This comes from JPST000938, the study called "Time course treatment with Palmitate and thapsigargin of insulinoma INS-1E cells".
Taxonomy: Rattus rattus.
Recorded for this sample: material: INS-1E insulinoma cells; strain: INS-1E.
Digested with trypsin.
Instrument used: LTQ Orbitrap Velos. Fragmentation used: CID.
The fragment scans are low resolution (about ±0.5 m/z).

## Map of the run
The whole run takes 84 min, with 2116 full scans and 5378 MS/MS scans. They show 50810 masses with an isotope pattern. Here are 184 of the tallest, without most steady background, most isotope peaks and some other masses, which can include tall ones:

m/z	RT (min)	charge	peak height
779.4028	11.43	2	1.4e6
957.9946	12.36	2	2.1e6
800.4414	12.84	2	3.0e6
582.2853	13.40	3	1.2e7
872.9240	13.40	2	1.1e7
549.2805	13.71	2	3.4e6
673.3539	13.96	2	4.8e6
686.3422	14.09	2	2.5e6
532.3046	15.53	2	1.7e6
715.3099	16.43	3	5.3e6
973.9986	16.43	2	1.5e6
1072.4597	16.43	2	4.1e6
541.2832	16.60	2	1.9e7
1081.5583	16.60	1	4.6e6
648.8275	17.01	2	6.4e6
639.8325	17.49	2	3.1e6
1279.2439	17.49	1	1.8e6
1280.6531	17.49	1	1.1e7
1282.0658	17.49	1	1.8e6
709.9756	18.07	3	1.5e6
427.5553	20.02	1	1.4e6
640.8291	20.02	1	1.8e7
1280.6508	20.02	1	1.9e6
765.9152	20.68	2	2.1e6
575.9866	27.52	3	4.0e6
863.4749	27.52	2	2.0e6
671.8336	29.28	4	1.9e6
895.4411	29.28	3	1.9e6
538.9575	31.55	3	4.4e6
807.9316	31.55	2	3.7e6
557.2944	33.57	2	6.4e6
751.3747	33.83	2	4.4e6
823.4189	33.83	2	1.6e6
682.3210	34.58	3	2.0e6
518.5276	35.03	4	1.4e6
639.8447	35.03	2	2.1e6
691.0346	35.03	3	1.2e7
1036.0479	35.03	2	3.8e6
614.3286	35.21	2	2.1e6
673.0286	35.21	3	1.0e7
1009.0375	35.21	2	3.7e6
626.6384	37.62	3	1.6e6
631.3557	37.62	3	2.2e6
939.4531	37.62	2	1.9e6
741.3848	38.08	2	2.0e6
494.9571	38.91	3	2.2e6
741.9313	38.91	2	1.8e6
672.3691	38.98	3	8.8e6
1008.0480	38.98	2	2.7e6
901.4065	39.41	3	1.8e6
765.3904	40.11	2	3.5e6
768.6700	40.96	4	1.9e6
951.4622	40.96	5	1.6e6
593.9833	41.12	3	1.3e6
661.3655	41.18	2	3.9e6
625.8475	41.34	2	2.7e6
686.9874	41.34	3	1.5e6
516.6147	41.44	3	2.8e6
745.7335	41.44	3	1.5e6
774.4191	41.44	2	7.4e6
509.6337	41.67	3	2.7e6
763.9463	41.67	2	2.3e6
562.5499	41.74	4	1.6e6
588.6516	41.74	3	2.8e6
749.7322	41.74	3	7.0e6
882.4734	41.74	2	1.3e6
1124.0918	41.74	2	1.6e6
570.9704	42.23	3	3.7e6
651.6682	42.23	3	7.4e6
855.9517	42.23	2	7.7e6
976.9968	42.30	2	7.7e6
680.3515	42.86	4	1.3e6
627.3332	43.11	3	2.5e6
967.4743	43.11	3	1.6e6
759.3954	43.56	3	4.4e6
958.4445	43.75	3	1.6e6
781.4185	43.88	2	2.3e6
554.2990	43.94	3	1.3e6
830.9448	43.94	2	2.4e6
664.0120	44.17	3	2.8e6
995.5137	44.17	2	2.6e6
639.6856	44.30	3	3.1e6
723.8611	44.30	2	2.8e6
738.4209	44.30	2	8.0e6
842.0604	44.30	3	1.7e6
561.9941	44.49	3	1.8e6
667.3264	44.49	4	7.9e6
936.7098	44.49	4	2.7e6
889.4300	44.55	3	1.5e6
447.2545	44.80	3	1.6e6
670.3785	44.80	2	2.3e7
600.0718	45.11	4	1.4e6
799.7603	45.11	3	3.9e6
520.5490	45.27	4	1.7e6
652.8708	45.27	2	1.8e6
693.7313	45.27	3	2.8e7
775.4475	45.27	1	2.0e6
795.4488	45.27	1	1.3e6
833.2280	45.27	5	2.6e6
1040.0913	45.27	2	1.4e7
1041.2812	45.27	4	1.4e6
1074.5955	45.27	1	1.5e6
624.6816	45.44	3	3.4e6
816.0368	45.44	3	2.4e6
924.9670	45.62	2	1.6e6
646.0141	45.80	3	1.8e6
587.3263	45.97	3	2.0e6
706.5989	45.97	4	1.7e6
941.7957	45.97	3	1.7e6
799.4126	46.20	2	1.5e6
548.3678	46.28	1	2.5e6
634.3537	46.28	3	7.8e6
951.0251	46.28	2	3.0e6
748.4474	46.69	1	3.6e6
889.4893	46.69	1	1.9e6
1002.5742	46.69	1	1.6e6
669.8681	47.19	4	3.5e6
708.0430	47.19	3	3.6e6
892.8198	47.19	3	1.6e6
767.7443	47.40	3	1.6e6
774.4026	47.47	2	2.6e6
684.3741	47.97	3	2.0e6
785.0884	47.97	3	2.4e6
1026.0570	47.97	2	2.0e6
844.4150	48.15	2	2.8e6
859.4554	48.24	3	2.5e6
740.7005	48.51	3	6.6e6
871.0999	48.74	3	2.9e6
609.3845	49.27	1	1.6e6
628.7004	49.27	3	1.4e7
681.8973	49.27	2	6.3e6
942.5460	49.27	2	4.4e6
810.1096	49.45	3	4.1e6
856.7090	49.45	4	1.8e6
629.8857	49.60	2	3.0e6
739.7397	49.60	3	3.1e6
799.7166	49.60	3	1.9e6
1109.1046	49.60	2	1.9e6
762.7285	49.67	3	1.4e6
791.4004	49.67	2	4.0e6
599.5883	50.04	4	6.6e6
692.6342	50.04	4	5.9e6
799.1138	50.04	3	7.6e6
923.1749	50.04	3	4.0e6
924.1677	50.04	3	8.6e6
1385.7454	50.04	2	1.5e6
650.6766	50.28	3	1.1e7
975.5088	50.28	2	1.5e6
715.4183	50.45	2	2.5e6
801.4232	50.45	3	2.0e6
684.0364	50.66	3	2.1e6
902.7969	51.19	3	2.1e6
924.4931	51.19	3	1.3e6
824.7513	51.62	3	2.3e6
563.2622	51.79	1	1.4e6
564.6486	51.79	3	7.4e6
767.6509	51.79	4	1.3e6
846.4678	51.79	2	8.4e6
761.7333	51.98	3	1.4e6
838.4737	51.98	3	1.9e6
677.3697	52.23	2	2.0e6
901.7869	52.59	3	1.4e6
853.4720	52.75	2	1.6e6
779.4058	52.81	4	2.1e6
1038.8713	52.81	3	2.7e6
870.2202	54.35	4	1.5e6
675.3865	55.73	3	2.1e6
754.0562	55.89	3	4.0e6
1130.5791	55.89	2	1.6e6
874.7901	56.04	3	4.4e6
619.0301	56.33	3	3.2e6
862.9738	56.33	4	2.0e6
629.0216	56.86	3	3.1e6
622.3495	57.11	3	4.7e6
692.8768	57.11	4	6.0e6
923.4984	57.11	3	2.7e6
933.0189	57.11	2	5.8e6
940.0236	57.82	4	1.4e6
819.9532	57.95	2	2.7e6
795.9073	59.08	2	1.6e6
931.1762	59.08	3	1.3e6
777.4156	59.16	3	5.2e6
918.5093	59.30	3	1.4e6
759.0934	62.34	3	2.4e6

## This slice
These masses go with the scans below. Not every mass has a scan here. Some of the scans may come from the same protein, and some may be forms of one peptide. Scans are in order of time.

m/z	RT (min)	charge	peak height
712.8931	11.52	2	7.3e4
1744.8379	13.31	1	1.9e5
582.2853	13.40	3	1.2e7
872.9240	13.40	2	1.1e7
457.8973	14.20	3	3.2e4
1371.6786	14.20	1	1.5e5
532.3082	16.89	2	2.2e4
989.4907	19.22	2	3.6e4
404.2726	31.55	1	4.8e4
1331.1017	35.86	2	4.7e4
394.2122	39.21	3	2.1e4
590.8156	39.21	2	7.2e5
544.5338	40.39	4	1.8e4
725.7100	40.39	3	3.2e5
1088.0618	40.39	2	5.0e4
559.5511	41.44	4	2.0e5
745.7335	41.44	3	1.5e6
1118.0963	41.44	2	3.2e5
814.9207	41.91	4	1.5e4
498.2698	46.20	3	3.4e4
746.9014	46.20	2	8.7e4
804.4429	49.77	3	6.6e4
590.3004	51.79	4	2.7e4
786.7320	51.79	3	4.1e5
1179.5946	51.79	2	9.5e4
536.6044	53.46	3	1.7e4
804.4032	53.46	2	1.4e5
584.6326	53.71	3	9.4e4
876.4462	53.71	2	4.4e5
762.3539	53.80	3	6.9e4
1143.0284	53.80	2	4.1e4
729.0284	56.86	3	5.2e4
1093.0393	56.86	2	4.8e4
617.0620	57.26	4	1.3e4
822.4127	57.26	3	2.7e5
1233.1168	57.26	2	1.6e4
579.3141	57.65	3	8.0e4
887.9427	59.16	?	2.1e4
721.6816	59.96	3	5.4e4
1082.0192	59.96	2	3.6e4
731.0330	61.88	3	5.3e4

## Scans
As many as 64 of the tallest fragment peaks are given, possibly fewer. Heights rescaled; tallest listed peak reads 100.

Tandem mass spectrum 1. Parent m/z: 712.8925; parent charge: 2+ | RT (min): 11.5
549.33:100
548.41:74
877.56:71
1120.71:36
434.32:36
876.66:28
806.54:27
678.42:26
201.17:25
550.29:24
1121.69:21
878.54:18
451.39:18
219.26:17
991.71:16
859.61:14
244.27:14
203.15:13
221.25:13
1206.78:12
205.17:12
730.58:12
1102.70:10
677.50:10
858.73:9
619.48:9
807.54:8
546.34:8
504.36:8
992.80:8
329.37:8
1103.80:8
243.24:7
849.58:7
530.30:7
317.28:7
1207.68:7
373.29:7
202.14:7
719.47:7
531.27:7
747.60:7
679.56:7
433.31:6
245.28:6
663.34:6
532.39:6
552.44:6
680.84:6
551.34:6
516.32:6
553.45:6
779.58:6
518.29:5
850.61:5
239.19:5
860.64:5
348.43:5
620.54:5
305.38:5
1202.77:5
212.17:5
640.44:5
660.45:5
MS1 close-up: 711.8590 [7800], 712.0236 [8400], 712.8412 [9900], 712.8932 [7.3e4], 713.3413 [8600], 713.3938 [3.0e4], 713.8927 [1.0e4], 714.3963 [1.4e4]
ID: [iTRAQ8plex]-EDEQAPK[iTRAQ8plex] (prob. 0.99)
Ions assigned: y1-H2O (433.31) | b1 (434.32) | y1 (451.39) | y2 (548.41) | b2 (549.33) | b2+i (550.29) | y3 (619.48) | b3-H2O (660.45) | b3 (678.42) | b3+i (679.56) | y4-NH3 (730.58) | y4 (747.60) | b4 (806.54) | b4+i (807.54) | a5 (849.58) | y5-NH3 (859.61) | y5-NH3+i (860.64) | y5 (876.66) | b5 (877.56) | b5+i (878.54) | y6 (991.71) | y6+i (992.80)

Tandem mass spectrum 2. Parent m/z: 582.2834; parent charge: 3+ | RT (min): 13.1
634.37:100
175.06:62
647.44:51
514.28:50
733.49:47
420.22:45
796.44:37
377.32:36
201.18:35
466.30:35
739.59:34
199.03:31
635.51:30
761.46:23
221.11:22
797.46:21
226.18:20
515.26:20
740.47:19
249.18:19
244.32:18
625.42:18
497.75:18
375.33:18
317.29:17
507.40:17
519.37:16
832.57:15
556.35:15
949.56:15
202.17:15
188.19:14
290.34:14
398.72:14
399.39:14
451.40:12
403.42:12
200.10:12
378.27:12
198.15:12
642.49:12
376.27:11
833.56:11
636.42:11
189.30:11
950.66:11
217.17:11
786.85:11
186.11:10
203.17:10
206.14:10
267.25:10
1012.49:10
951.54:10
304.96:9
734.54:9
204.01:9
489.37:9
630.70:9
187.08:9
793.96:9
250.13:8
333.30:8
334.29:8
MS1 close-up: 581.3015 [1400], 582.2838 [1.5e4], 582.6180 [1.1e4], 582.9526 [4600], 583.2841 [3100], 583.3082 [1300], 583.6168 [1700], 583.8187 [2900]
ID: [iTRAQ8plex]-DVDVSEGPQHSDR (prob. 0.99)
Ions assigned: y1 (175.06) | y2 (290.34) | y3 (377.32) | y3+i (378.27) | y7²⁺ (398.72) | b1 (420.22) | b6-H2O²⁺ (466.30) | y4 (514.28) | y4+i (515.26) | b2 (519.37) | y10²⁺ (556.35) | b3 (634.37) | b3+i (635.51) | y5 (642.49) | b4 (733.49) | b4+i (734.54) | y6 (739.59) | y6+i (740.47) | y7 (796.44) | y7+i (797.46) | b6 (949.56) | b6+i (950.66) | y9 (1012.49)

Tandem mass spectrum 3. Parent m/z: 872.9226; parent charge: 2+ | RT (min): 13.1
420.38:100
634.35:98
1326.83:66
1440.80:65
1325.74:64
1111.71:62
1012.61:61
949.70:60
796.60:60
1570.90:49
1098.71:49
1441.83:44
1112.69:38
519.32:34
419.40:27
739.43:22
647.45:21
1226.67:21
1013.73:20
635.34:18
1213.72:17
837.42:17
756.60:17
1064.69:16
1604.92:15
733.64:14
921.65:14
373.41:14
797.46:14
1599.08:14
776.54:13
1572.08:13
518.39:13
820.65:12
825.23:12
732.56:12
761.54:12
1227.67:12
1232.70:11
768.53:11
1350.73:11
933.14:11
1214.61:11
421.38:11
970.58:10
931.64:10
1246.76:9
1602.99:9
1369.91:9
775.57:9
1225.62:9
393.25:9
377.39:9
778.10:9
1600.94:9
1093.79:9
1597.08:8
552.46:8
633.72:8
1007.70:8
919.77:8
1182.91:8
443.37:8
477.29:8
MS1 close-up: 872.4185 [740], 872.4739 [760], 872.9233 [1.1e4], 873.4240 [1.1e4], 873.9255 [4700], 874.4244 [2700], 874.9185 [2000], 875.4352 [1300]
The same neutral mass as scan 2, at another charge and at about the same time. Recurring here: that scan's b2, b3, b4, b6, y3, y6, y7 and y9.
ID: [iTRAQ8plex]-DVDVSEGPQHSDR (prob. 0.99)
Ions assigned: y3 (377.39) | b1 (420.38) | b1+i (421.38) | b2 (519.32) | b3 (634.35) | b3+i (635.34) | b4 (733.64) | y6 (739.43) | y7 (796.60) | y7+i (797.46) | b5 (820.65) | a6 (921.65) | b6-H2O (931.64) | b6 (949.70) | y9 (1012.61) | y9+i (1013.73) | y10 (1111.71) | y10+i (1112.69) | b9-H2O (1213.72) | b9-H2O+i (1214.61) | y11 (1226.67) | y11+i (1227.67) | y12 (1325.74) | y12+i (1326.83) | b10-H2O (1350.73) | b12 (1570.90) | b12+i (1572.08)

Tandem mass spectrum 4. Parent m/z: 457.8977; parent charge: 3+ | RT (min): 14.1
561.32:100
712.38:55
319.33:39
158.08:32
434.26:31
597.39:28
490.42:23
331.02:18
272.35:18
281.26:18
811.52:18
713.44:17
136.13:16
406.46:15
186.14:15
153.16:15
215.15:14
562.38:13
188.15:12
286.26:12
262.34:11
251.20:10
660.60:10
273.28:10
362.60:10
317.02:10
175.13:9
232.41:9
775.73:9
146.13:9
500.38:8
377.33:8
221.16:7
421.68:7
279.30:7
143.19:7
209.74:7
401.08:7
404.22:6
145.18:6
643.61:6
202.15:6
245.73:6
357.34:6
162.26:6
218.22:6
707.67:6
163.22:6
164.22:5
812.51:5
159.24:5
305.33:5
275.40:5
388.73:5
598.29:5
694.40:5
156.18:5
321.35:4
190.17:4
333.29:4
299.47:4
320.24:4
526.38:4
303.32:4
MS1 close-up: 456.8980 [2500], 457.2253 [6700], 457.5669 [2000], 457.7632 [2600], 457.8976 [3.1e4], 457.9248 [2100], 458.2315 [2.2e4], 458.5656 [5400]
ID: [iTRAQ8plex]-GQAVDYDGSR (prob. 0.99)
Ions assigned: imm. Y (136.13) | y1 (175.13) | y2 (262.34) | y5²⁺ (299.47) | y3 (319.33) | b4²⁺ (331.02) | y7²⁺ (406.46) | y4 (434.26) | b2 (490.42) | b3 (561.32) | b3+i (562.38) | y5 (597.39) | y5+i (598.29) | b4 (660.60) | y6-H2O (694.40) | y6 (712.38) | y6+i (713.44) | y7 (811.52) | y7+i (812.51)

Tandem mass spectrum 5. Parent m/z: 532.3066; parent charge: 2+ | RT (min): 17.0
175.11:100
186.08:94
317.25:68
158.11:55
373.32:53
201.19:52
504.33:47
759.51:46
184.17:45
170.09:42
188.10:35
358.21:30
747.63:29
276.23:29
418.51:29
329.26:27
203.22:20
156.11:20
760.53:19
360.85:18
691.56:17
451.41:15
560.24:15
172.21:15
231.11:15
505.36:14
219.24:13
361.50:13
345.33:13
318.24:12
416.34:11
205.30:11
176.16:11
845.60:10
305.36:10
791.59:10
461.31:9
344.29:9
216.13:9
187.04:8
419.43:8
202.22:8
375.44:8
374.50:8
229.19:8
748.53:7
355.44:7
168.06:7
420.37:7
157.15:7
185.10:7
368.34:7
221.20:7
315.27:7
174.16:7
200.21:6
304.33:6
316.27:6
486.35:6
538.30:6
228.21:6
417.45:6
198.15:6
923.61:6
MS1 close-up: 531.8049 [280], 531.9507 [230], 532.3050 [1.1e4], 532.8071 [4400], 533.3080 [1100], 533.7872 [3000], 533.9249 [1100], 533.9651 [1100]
ID: no peptide assigned

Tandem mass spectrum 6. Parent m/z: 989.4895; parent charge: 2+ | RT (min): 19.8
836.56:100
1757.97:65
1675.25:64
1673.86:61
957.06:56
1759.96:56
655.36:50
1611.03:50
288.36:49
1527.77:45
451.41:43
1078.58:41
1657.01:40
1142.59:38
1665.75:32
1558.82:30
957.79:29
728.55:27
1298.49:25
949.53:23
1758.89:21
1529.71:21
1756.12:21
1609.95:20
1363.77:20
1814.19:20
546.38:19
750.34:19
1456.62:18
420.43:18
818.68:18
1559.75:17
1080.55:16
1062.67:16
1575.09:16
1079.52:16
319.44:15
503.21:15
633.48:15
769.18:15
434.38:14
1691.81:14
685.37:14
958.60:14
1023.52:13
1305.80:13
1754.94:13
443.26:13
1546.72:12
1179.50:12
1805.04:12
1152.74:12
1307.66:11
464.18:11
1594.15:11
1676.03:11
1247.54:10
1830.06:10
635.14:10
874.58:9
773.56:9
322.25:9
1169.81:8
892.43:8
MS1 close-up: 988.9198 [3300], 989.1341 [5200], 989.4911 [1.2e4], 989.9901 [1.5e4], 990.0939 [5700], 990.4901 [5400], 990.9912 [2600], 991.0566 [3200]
ID: [iTRAQ8plex]-DM[Oxidation]NQFGEGEQAK[iTRAQ8plex] (prob. 0.90)
Ions assigned: b1 (420.43) | y1-NH3 (434.38) | y1 (451.41) | y3-NH3 (633.48) | y5 (836.56) | b7 (1142.59) | y8-NH3 (1152.74) | y8 (1169.81) | b10 (1456.62) | b11 (1527.77) | y11 (1558.82) | y11+i (1559.75)

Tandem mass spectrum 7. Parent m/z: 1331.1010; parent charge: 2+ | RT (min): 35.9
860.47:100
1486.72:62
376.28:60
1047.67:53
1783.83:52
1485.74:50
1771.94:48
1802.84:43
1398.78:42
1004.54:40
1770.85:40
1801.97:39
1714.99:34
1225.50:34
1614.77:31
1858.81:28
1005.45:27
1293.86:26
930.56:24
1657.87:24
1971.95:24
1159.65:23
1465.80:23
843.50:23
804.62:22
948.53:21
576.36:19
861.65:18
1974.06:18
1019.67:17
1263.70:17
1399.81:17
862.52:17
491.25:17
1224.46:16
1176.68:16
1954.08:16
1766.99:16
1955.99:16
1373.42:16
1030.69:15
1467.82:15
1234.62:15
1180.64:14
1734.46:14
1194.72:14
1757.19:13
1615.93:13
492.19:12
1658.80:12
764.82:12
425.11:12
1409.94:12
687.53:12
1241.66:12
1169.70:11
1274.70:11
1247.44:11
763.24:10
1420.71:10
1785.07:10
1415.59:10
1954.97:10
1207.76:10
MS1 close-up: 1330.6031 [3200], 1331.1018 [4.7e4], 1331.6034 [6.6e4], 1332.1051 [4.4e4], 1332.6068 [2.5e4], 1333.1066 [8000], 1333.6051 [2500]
ID: [iTRAQ8plex]-GGLSSGEARDM[Oxidation]AM[Oxidation]DSC[Carbamidomethyl]RQNPSV (prob. 0.55)
Ions assigned: y7-NH3 (843.50) | y7 (860.47) | y7+i (861.65) | y8-NH3 (930.56) | b19²⁺ (1180.64) | b10 (1234.62) | y11-NH3 or b21-H2O²⁺ (1263.70) | b14 (1714.99) | b15-H2O (1783.83) | b15 (1801.97) | b15+i (1802.84) | y17 (1955.99)

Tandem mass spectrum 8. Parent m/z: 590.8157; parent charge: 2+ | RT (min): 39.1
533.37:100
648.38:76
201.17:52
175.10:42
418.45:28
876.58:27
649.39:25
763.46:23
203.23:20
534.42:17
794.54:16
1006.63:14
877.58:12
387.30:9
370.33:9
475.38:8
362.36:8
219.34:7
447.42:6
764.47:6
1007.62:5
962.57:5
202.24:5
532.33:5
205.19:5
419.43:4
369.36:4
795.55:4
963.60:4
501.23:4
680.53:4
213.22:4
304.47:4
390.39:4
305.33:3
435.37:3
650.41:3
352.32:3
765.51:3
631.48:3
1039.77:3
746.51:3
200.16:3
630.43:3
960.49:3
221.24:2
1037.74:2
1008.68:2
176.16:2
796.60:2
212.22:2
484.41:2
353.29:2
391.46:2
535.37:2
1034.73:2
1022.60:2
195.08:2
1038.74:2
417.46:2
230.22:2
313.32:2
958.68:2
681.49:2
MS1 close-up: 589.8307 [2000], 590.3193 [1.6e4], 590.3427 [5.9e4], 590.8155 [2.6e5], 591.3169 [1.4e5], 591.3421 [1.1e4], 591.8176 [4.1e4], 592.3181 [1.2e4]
ID: [iTRAQ8plex]-LDFNPDR (prob. 0.98)
Ions assigned: y1 (175.10) | y3-H2O (369.36) | y3-NH3 (370.33) | y3 (387.30) | a1 (390.39) | b1 (418.45) | b1+i (419.43) | b2 (533.37) | b2+i (534.42) | y5-H2O (630.43) | y5 (648.38) | y5+i (649.39) | b3 (680.53) | b3+i (681.49) | y6 (763.46) | y6+i (764.47) | b4 (794.54) | b4+i (795.55) | b6 (1006.63) | b6+i (1007.62)

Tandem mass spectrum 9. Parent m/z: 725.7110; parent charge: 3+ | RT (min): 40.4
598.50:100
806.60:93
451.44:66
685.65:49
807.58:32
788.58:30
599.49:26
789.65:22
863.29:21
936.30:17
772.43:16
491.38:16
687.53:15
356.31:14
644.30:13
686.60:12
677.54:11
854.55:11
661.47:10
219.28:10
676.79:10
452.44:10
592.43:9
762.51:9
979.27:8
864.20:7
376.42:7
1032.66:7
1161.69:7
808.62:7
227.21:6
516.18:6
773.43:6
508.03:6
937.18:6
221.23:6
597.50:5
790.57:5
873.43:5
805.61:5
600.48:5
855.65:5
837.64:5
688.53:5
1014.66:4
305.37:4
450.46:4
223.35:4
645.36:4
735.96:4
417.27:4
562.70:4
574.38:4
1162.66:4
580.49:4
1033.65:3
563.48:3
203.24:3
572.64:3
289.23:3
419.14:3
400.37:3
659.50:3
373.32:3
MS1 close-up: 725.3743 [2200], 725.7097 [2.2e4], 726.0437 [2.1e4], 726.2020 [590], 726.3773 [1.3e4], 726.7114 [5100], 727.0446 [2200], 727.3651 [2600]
ID: [iTRAQ8plex]-ADTLTPEEC[Carbamidomethyl]QQFK[iTRAQ8plex] (prob. 0.99)
Ions assigned: b1 (376.42) | y1 (451.44) | b2 (491.38) | b3-H2O (574.38) | y2-H2O (580.49) | b3 (592.43) | y2 (598.50) | y2+i (599.49) | b9²⁺ (661.47) | a4 (677.54) | y8²⁺ (685.65) | b4-H2O (687.53) | b4-H2O+i (688.53) | y9²⁺ (735.96) | b5-H2O (788.58) | b5 (806.60) | b5+i (807.58) | y4-NH3 (837.64) | y4 (854.55) | y4+i (855.65) | b12²⁺ (863.29) | b7 (1032.66) | b7+i (1033.65) | b8 (1161.69) | b8+i (1162.66)

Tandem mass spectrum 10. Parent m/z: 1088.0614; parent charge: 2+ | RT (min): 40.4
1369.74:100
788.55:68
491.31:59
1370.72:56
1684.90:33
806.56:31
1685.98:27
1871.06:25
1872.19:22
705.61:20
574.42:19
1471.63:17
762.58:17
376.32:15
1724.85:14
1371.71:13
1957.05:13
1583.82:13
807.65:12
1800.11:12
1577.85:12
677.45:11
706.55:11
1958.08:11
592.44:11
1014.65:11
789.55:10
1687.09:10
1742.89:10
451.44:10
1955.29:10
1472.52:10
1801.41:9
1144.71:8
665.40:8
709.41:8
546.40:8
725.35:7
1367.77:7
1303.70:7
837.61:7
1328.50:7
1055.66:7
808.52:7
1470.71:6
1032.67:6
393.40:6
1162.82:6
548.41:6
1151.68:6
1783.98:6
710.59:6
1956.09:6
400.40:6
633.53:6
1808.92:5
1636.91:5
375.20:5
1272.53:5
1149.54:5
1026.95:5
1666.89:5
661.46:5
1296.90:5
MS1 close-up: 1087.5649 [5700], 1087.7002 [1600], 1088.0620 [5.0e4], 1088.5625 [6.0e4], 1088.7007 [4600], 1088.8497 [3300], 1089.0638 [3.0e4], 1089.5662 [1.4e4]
The same neutral mass as scan 9, at another charge and at about the same time. Shared peaks include scan 9's b1, b2, b3, b5, b7 and y1.
ID: [iTRAQ8plex]-ADTLTPEEC[Carbamidomethyl]QQFK[iTRAQ8plex] (prob. 0.99)
Ions assigned: b1 (376.32) | y1 (451.44) | b2 (491.31) | b3-H2O (574.42) | b3 (592.44) | a4 (677.45) | b4 (705.61) | b4+i (706.55) | y3-NH3 (709.41) | b5-H2O (788.55) | b5-H2O+i (789.55) | b5 (806.56) | b5+i (807.65) | y4-NH3 (837.61) | y5 (1014.65) | b7 (1032.67) | b9-H2O (1303.70) | y8 (1369.74) | y8+i (1370.72) | y9 (1470.71) | b11 (1577.85) | y10 (1583.82) | y11-H2O (1666.89) | y11 (1684.90) | y11+i (1685.98) | b12 (1724.85) | y12 (1800.11)

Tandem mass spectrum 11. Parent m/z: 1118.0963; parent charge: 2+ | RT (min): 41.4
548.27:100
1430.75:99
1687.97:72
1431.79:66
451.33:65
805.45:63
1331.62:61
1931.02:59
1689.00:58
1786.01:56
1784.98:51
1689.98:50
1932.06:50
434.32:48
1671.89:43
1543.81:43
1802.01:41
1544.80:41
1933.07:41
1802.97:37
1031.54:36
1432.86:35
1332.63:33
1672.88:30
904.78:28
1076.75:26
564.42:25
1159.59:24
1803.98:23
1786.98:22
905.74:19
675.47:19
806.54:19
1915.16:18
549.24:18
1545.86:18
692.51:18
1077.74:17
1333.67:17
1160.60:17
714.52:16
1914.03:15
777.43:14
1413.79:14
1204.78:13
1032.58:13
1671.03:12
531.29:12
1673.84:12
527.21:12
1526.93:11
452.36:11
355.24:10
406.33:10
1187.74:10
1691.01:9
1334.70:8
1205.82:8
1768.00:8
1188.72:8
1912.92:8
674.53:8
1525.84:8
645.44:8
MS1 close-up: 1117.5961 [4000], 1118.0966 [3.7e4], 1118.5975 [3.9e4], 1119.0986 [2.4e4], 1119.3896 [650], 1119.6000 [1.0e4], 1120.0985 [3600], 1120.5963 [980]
ID: [iTRAQ8plex]-ENPC[Carbamidomethyl]PEQGDVIQIK[iTRAQ8plex] (prob. 0.99)
Ions assigned: a1 (406.33) | b1 (434.32) | y1 (451.33) | y1+i (452.36) | b2-NH3 (531.29) | b2 (548.27) | b2+i (549.24) | y2 (564.42) | b3 (645.44) | y3-H2O (674.53) | y3-NH3 (675.47) | y3 (692.51) | a4 (777.43) | b4 (805.45) | b4+i (806.54) | y5 (904.78) | y5+i (905.74) | b6 (1031.54) | b6+i (1032.58) | y7 (1076.75) | y7+i (1077.74) | b7 (1159.59) | b7+i (1160.60) | y8-NH3 (1187.74) | y8-NH3+i (1188.72) | y8 (1204.78) | y8+i (1205.82) | b9 (1331.62) | b9+i (1332.63) | y10-NH3 or b10-NH3 (1413.79) | b10 or y10 (1430.75) | b11-H2O (1525.84) | b11 (1543.81) | b11+i (1544.80) | y12-NH3 (1671.03) | b12 (1671.89) | b12+i (1672.88) | y12 (1687.97) | y12+i (1689.00) | b13-NH3 (1768.00) | b13 (1784.98) | b13+i (1786.01) | y13 (1802.01) | y13+i (1802.97)

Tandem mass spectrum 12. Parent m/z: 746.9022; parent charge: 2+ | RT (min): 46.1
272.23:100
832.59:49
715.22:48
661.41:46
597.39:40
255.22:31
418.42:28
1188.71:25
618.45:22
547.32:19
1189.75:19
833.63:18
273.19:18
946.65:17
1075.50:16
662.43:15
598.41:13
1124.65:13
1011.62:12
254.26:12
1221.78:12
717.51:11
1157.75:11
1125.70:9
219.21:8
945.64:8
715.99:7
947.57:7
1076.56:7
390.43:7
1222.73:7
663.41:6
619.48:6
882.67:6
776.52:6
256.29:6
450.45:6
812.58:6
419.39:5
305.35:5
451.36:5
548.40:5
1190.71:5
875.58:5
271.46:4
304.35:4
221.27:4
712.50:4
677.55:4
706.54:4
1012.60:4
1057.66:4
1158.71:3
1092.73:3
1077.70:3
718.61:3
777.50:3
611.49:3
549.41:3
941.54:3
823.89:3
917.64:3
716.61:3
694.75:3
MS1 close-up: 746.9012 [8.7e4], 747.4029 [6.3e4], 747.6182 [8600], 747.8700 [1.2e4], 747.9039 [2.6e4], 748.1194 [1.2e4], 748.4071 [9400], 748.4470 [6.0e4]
ID: [iTRAQ8plex]-LEAVDLM[Oxidation]EPR (prob. 0.99)
Ions assigned: y2-H2O (254.26) | y2-NH3 (255.22) | y2 (272.23) | a1 (390.43) | b1 (418.42) | b1+i (419.39) | b2 (547.32) | b3 (618.45) | b3+i (619.48) | y5 (661.41) | y5+i (662.43) | b4 (717.51) | b4+i (718.61) | y6 (776.52) | y6+i (777.50) | b5 (832.59) | b5+i (833.63) | y7 (875.58) | a6 (917.64) | b6 (945.64) | y8 (946.65) | y8+i (947.57) | y9-H2O (1057.66) | y9 (1075.50) | y9+i (1076.56) | b7 (1092.73) | b8 (1221.78) | b8+i (1222.73)

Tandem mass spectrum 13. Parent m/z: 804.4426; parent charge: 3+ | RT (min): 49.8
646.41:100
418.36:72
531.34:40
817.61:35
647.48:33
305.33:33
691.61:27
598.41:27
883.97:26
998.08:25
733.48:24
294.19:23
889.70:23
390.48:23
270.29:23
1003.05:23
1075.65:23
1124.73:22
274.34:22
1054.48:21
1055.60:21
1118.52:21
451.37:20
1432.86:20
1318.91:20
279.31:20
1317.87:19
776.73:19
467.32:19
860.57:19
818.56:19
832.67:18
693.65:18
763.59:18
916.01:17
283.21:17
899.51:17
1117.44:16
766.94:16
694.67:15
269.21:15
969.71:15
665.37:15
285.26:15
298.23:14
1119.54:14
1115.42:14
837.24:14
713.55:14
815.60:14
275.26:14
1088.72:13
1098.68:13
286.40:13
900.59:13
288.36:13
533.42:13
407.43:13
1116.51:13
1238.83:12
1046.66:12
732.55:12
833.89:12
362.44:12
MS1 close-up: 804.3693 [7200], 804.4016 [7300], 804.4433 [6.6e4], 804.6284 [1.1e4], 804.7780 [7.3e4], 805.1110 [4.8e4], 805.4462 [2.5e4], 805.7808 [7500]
ID: unassigned

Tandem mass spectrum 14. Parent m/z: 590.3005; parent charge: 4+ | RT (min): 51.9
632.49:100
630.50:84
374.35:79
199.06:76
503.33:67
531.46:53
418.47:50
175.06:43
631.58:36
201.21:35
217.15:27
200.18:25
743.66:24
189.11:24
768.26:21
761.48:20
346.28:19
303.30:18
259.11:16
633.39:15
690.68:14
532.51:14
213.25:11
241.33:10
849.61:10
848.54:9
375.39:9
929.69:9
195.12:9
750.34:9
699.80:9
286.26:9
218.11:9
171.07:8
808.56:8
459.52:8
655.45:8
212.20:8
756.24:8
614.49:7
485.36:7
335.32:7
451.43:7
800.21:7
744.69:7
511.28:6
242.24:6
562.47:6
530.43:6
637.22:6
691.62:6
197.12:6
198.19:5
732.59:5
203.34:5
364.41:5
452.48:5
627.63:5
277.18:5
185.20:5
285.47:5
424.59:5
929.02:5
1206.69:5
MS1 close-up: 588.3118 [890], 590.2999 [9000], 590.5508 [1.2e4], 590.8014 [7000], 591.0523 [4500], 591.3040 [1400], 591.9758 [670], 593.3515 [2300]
ID: [iTRAQ8plex]-LIVISM[Oxidation]M[Oxidation]ESGLSEEEAQR (prob. 0.99)
Ions assigned: y1 (175.06) | y2-NH3 (286.26) | y2 (303.30) | y3 (374.35) | y3+i (375.39) | b1 (418.47) | y4-H2O (485.36) | y4 (503.33) | b2 (531.46) | b2+i (532.51) | y5-H2O (614.49) | b3 (630.50) | b3+i (631.58) | y5 (632.49) | y5+i (633.39) | b10-H2O²⁺ (690.68) | b10²⁺ (699.80) | b4 (743.66) | b4+i (744.69) | y6 (761.48) | y14²⁺ (808.56) | y7 (848.54)

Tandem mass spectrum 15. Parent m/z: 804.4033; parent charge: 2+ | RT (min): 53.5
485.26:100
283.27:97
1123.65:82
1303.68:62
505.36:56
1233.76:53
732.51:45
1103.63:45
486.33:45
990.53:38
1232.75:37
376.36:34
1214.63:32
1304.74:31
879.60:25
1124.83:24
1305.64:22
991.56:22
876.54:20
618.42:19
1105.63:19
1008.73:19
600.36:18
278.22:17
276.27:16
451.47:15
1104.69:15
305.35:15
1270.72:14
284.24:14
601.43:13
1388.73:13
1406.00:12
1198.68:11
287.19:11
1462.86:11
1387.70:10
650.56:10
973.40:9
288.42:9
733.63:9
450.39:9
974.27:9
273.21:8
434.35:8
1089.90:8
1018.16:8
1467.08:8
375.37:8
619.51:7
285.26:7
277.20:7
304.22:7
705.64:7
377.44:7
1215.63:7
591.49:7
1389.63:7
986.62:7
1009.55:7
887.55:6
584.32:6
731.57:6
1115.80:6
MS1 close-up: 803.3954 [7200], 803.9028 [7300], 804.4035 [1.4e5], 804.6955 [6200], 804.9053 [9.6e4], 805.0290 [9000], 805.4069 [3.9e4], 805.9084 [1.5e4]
ID: [iTRAQ8plex]-AELNFEDFYR (prob. 0.99)
Ions assigned: b1 (376.36) | b1+i (377.44) | y3 (485.26) | b2 (505.36) | y4 (600.36) | b3 (618.42) | b3+i (619.51) | b4 (732.51) | b4+i (733.63) | y6 (876.54) | b5 (879.60) | y7-NH3 (973.40) | y7 (990.53) | b6 (1008.73) | b6+i (1009.55) | y8 (1103.63) | y8+i (1104.69) | b7-H2O (1105.63) | b7 (1123.65) | b7+i (1124.83) | y9 (1232.75) | b8 (1270.72)

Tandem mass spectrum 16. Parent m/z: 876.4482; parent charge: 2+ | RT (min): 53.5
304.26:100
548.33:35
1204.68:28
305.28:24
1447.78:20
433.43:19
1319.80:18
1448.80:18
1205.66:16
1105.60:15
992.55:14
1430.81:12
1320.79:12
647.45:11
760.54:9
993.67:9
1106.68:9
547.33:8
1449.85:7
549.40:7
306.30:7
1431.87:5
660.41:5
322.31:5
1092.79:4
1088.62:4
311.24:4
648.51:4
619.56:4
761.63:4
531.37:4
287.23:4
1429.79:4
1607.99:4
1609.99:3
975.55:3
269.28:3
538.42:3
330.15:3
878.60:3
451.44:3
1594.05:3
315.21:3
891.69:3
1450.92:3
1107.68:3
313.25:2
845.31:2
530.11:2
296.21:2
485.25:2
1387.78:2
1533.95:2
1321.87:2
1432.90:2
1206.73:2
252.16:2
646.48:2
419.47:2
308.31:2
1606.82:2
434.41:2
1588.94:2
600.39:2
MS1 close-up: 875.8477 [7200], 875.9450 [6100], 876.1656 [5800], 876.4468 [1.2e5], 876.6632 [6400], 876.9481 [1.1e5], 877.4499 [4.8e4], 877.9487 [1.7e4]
ID: [iTRAQ8plex]-QDVLNW[Dioxidation]LNEER (prob. 0.90)
Ions assigned: y2-NH3 (287.23) | y2 (304.26) | b1 or y3 (433.43) | b2-NH3 (531.37) | y4 (547.33) | b2 (548.33) | b2+i (549.40) | a3 (619.56) | b3 (647.45) | b3+i (648.51) | b4 (760.54) | b4+i (761.63) | y6 (878.60) | y7-NH3 (975.55) | y7 (992.55) | y7+i (993.67) | y8-NH3 (1088.62) | b6 (1092.79) | y8 (1105.60) | y8+i (1106.68) | y9 (1204.68) | b8 or y10 (1319.80) | b9-H2O (1430.81)

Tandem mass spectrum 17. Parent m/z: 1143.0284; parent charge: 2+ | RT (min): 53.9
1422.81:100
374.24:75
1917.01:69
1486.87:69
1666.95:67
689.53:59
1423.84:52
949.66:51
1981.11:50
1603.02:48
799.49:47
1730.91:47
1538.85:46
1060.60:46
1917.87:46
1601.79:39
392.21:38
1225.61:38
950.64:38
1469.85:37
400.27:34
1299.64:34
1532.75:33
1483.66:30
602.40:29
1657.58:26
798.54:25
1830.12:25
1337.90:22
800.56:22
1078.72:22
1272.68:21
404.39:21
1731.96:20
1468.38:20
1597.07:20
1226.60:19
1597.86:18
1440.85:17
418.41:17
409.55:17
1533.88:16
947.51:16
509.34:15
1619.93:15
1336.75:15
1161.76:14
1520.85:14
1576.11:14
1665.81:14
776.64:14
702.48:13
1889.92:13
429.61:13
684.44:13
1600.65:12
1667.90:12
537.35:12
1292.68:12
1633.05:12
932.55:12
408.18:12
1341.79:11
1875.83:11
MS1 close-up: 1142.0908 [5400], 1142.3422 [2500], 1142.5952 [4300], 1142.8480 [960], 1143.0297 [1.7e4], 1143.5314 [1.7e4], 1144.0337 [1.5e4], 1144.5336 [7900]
ID: [iTRAQ8plex]-SYEDFNM[Oxidation]EFLSPC[Carbamidomethyl]GLR (prob. 0.99)
Ions assigned: b1 (392.21) | b2-H2O (537.35) | y5 (602.40) | b3 (684.44) | y6 (689.53) | b4 (799.49) | b4+i (800.56) | y8-NH3 (932.55) | y15²⁺ (947.51) | y8 (949.66) | y8+i (950.64) | b6 (1060.60) | y9 (1078.72) | y10 (1225.61) | y10+i (1226.60) | b8 (1336.75) | b9 (1483.66) | y12 (1486.87) | y13 (1601.79) | b11-H2O (1665.81) | y14 (1730.91) | y14+i (1731.96) | y15-H2O (1875.83)

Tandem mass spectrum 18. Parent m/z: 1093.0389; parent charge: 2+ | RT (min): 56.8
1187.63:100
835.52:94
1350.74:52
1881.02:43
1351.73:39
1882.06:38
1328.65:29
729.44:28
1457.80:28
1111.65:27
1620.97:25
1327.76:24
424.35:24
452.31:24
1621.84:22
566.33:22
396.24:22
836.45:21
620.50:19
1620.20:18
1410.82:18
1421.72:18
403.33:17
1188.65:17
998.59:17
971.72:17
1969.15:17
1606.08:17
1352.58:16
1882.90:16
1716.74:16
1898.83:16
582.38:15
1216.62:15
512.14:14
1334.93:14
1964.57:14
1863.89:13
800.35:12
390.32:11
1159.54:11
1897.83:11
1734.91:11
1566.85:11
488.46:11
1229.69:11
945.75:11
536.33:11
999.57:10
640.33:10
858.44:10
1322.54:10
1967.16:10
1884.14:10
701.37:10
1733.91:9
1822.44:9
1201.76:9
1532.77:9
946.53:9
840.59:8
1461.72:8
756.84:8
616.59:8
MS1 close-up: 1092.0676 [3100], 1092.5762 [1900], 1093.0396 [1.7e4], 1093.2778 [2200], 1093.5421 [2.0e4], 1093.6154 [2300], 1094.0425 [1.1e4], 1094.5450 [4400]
ID: [iTRAQ8plex]-FNYESELYPTFSDIR (prob. 0.99)
Ions assigned: y3 (403.33) | a1 (424.35) | b1 (452.31) | b2 (566.33) | a3 (701.37) | b3 (729.44) | y7 (835.52) | y7+i (836.45) | b4-H2O (840.59) | b4 (858.44) | y8 (998.59) | y8+i (999.57) | y9 (1111.65) | b7 (1187.63) | b7+i (1188.65) | y11 (1327.76) | b8 (1350.74) | b8+i (1351.73) | y14 (1733.91) | y14+i (1734.91) | b13-NH3 (1881.02) | b13-NH3+i (1882.06) | b13 (1897.83) | b13+i (1898.83)

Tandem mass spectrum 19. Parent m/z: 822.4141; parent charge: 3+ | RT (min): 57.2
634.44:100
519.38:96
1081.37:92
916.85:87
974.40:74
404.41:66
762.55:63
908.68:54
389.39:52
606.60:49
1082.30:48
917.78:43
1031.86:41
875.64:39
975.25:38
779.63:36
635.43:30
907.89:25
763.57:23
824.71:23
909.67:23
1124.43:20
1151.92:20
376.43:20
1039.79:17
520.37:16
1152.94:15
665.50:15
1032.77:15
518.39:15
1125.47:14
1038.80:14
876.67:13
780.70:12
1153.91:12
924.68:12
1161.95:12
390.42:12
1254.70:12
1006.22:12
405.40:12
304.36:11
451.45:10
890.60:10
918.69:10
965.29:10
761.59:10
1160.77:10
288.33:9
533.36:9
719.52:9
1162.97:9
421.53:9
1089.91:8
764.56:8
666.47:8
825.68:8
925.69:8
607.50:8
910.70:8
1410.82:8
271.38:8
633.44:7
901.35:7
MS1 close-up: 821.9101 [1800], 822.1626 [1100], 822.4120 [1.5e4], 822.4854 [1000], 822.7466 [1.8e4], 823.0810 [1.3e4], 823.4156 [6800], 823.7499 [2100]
ID: [iTRAQ8plex]-VDDQIYSEFRENFETLR (prob. 0.99)
Ions assigned: y2-NH3 (271.38) | y2 (288.33) | a1 (376.43) | y3 (389.39) | y3+i (390.42) | b1 (404.41) | b1+i (405.40) | y4 (518.39) | b2 (519.38) | b2+i (520.37) | y9²⁺ (606.60) | b3 (634.44) | b3+i (635.43) | y5 (665.50) | y5+i (666.47) | y6-H2O (761.59) | b4 (762.55) | b4+i (763.57) | y6 or b10²⁺ (779.63) | b5 (875.64) | b5+i (876.67) | y7-H2O (890.60) | b12²⁺ (901.35) | y7 (908.68) | y7+i (909.67) | y14²⁺ (916.85) | y15-H2O²⁺ (965.29) | y15²⁺ (974.40) | y16²⁺ (1031.86) | b15²⁺ (1089.91) | b8 (1254.70) | y11-NH3 (1410.82)

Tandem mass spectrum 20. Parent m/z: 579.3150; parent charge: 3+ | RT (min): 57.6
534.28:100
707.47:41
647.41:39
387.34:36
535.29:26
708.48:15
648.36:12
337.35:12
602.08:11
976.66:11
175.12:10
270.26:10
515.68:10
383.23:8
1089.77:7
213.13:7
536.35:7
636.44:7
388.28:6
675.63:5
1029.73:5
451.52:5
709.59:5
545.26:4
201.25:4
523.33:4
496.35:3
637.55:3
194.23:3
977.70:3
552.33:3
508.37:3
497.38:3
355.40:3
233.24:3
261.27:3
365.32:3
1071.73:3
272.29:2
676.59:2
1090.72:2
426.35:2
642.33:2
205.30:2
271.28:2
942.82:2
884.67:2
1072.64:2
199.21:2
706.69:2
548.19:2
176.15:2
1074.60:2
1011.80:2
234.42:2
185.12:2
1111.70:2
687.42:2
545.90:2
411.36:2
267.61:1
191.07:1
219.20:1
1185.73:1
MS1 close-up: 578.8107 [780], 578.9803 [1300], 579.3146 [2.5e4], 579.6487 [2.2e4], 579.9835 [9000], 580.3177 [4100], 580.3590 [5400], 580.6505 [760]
ID: none found

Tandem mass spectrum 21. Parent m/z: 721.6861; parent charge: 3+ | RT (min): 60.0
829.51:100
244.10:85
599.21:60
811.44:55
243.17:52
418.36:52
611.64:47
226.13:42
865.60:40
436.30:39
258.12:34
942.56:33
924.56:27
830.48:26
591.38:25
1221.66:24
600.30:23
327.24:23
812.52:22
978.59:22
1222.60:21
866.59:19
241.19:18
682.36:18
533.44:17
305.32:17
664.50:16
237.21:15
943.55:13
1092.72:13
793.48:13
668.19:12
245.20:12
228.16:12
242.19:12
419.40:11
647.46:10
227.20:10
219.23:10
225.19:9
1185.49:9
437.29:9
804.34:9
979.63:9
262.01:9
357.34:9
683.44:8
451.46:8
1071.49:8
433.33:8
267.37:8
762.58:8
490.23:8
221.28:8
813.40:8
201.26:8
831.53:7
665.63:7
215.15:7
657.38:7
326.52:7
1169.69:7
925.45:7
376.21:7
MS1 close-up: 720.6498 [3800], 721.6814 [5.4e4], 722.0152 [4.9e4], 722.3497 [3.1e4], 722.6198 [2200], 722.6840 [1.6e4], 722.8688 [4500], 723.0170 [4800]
ID: [iTRAQ8plex]-LDNW[Dioxidation]LNELETYC[Carbamidomethyl]TR (prob. 0.90)
Ions assigned: b2²⁺ (267.37) | b1 (418.36) | b1+i (419.40) | b4²⁺ (433.33) | y3 (436.30) | y3+i (437.29) | b2 (533.44) | y4 (599.21) | y4+i (600.30) | b7²⁺ (611.64) | b3 (647.46) | b8²⁺ (668.19) | y5-H2O (682.36) | y5-H2O+i (683.44) | y6-H2O (811.44) | y6-H2O+i (812.52) | y6 (829.51) | y6+i (830.48) | b4 (865.60) | b4+i (866.59) | y7-H2O (924.56) | y7-H2O+i (925.45) | y7 (942.56) | y7+i (943.55) | b5 (978.59) | b5+i (979.63) | y8 (1071.49) | b6 (1092.72) | y9 (1185.49) | b7 (1221.66) | b7+i (1222.60)

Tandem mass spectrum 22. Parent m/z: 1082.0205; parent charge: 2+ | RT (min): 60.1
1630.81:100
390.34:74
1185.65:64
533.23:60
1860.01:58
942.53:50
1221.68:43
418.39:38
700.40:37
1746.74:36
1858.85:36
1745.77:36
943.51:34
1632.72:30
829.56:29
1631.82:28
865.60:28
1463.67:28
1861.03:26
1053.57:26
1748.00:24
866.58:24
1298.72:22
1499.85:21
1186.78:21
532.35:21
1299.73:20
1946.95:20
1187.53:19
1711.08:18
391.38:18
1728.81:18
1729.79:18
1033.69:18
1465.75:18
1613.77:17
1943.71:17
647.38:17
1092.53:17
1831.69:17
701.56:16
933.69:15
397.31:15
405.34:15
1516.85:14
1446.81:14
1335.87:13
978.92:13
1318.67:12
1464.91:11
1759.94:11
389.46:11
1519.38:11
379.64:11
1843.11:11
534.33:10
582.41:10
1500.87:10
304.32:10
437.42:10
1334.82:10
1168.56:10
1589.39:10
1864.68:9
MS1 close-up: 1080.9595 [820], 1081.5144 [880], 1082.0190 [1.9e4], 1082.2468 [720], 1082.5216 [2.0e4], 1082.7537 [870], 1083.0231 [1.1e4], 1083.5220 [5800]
The same neutral mass as scan 21, at another charge and at about the same time. The peaks in common include scan 21's b2, b3, b4, b6, b7, y6, y7 and y9.
ID: [iTRAQ8plex]-LDNW[Dioxidation]LNELETYC[Carbamidomethyl]TR (prob. 0.90)
Ions assigned: a1 (390.34) | b1 (418.39) | b2 (533.23) | b2+i (534.33) | y4-NH3 (582.41) | b3 (647.38) | y5 (700.40) | y5+i (701.56) | y6 (829.56) | b4 (865.60) | y7 (942.53) | y7+i (943.51) | y8-H2O (1053.57) | b6 (1092.53) | y9-NH3 (1168.56) | y9 (1185.65) | y9+i (1186.78) | b7 (1221.68) | y10 (1298.72) | y10+i (1299.73) | b8 (1334.82) | b9-NH3 (1446.81) | b9 (1463.67) | y11 (1516.85) | y12-NH3 (1613.77) | y12 (1630.81) | y12+i (1631.82) | y13-NH3 (1728.81) | y13-NH3+i (1729.79) | y13 (1745.77) | y13+i (1746.74) | a12 (1860.01)

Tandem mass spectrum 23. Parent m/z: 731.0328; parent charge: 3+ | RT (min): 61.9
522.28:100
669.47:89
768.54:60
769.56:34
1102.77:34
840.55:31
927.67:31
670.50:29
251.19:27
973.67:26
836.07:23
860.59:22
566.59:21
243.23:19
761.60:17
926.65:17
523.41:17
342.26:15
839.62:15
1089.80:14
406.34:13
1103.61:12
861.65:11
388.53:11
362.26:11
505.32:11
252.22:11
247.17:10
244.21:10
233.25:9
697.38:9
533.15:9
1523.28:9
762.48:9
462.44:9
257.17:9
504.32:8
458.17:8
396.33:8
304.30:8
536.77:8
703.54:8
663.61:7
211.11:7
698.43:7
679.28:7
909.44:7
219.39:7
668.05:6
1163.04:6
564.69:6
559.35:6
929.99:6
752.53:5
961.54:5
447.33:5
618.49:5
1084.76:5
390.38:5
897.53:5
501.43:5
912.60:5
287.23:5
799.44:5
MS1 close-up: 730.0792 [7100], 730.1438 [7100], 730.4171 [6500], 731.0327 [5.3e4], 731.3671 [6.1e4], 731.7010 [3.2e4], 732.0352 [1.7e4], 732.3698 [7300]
ID: [iTRAQ8plex]-TPEEVIEYSAVFW[Dioxidation]ER (prob. 0.90)
Ions assigned: y2-NH3 (287.23) | y2 (304.30) | b1 (406.34) | y3-H2O (504.32) | y3-NH3 (505.32) | y3 (522.28) | y3+i (523.41) | b9-H2O²⁺ (668.05) | y4 (669.47) | y4+i (670.50) | b10-H2O²⁺ (703.54) | b4 (761.60) | b4+i (762.48) | y5 (768.54) | y5+i (769.56) | y6 (839.62) | b5 (860.59) | b5+i (861.65) | y7 (926.65) | b6 (973.67) | b7-H2O (1084.76) | y8 (1089.80) | b7 (1102.77) | b7+i (1103.61)

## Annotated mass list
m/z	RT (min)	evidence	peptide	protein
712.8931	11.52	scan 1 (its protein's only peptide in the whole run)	[iTRAQ8plex]-EDEQAPK[iTRAQ8plex]	Casc3 (rests on one peptide)
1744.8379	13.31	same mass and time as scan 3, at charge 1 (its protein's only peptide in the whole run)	[iTRAQ8plex]-DVDVSEGPQHSDR	Lrba (rests on one peptide)
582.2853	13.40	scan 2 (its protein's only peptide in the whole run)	[iTRAQ8plex]-DVDVSEGPQHSDR	Lrba (rests on one peptide)
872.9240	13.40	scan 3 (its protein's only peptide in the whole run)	[iTRAQ8plex]-DVDVSEGPQHSDR	Lrba (rests on one peptide)
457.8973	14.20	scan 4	[iTRAQ8plex]-GQAVDYDGSR	Pdia4
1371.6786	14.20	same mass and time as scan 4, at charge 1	[iTRAQ8plex]-GQAVDYDGSR	Pdia4
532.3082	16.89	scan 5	unlabelled	-
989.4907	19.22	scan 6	[iTRAQ8plex]-DM[Oxidation]NQFGEGEQAK[iTRAQ8plex]	Hdlbp
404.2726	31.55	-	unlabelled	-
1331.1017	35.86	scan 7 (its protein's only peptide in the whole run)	[iTRAQ8plex]-GGLSSGEARDM[Oxidation]AM[Oxidation]DSC[Carbamidomethyl]RQNPSV (uncertain)	Rat bone protein I (BP-I) (Q63069), if the peptide is right (rests on one peptide)
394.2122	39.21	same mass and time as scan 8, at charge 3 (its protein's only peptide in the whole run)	[iTRAQ8plex]-LDFNPDR	Cyp51a1 (rests on one peptide)
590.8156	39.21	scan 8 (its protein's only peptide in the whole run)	[iTRAQ8plex]-LDFNPDR	Cyp51a1 (rests on one peptide)
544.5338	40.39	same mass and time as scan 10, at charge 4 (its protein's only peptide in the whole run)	[iTRAQ8plex]-ADTLTPEEC[Carbamidomethyl]QQFK[iTRAQ8plex]	Septin7 (rests on one peptide)
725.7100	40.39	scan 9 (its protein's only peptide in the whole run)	[iTRAQ8plex]-ADTLTPEEC[Carbamidomethyl]QQFK[iTRAQ8plex]	Septin7 (rests on one peptide)
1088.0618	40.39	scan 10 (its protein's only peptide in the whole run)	[iTRAQ8plex]-ADTLTPEEC[Carbamidomethyl]QQFK[iTRAQ8plex]	Septin7 (rests on one peptide)
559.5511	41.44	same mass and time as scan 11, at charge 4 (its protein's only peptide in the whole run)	[iTRAQ8plex]-ENPC[Carbamidomethyl]PEQGDVIQIK[iTRAQ8plex]	Nelfa (rests on one peptide)
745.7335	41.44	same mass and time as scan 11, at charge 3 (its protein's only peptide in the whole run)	[iTRAQ8plex]-ENPC[Carbamidomethyl]PEQGDVIQIK[iTRAQ8plex]	Nelfa (rests on one peptide)
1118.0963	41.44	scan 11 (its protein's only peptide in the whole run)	[iTRAQ8plex]-ENPC[Carbamidomethyl]PEQGDVIQIK[iTRAQ8plex]	Nelfa (rests on one peptide)
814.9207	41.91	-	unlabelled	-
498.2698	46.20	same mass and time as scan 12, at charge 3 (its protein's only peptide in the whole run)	[iTRAQ8plex]-LEAVDLM[Oxidation]EPR	L3mbtl2 (rests on one peptide)
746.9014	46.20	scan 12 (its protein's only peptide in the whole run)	[iTRAQ8plex]-LEAVDLM[Oxidation]EPR	L3mbtl2 (rests on one peptide)
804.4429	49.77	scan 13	unlabelled	-
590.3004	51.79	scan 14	[iTRAQ8plex]-LIVISM[Oxidation]M[Oxidation]ESGLSEEEAQR	Me2
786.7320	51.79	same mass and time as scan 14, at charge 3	[iTRAQ8plex]-LIVISM[Oxidation]M[Oxidation]ESGLSEEEAQR	Me2
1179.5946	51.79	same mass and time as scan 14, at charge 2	[iTRAQ8plex]-LIVISM[Oxidation]M[Oxidation]ESGLSEEEAQR	Me2
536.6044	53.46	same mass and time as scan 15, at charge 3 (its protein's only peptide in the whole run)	[iTRAQ8plex]-AELNFEDFYR	Micu3 (rests on one peptide)
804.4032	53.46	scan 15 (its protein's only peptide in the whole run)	[iTRAQ8plex]-AELNFEDFYR	Micu3 (rests on one peptide)
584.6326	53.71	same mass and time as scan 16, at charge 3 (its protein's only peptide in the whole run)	[iTRAQ8plex]-QDVLNW[Dioxidation]LNEER	Ppp6r3 (rests on one peptide)
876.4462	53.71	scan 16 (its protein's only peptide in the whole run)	[iTRAQ8plex]-QDVLNW[Dioxidation]LNEER	Ppp6r3 (rests on one peptide)
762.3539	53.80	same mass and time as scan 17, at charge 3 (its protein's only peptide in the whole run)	[iTRAQ8plex]-SYEDFNM[Oxidation]EFLSPC[Carbamidomethyl]GLR	Hsd3b7 (rests on one peptide)
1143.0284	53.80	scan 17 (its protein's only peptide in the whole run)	[iTRAQ8plex]-SYEDFNM[Oxidation]EFLSPC[Carbamidomethyl]GLR	Hsd3b7 (rests on one peptide)
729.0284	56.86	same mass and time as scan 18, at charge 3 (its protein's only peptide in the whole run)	[iTRAQ8plex]-FNYESELYPTFSDIR	Riok2 (rests on one peptide)
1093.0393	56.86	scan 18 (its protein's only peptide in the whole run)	[iTRAQ8plex]-FNYESELYPTFSDIR	Riok2 (rests on one peptide)
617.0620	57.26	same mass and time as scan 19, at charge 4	[iTRAQ8plex]-VDDQIYSEFRENFETLR	Pbdc1
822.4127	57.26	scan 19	[iTRAQ8plex]-VDDQIYSEFRENFETLR	Pbdc1
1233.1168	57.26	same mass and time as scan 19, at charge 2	[iTRAQ8plex]-VDDQIYSEFRENFETLR	Pbdc1
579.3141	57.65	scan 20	unlabelled	-
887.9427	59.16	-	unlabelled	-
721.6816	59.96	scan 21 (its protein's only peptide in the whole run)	[iTRAQ8plex]-LDNW[Dioxidation]LNELETYC[Carbamidomethyl]TR	Rab18 (rests on one peptide)
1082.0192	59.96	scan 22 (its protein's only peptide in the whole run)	[iTRAQ8plex]-LDNW[Dioxidation]LNELETYC[Carbamidomethyl]TR	Rab18 (rests on one peptide)
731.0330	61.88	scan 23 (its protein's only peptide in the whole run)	[iTRAQ8plex]-TPEEVIEYSAVFW[Dioxidation]ER	Smarca5 (rests on one peptide)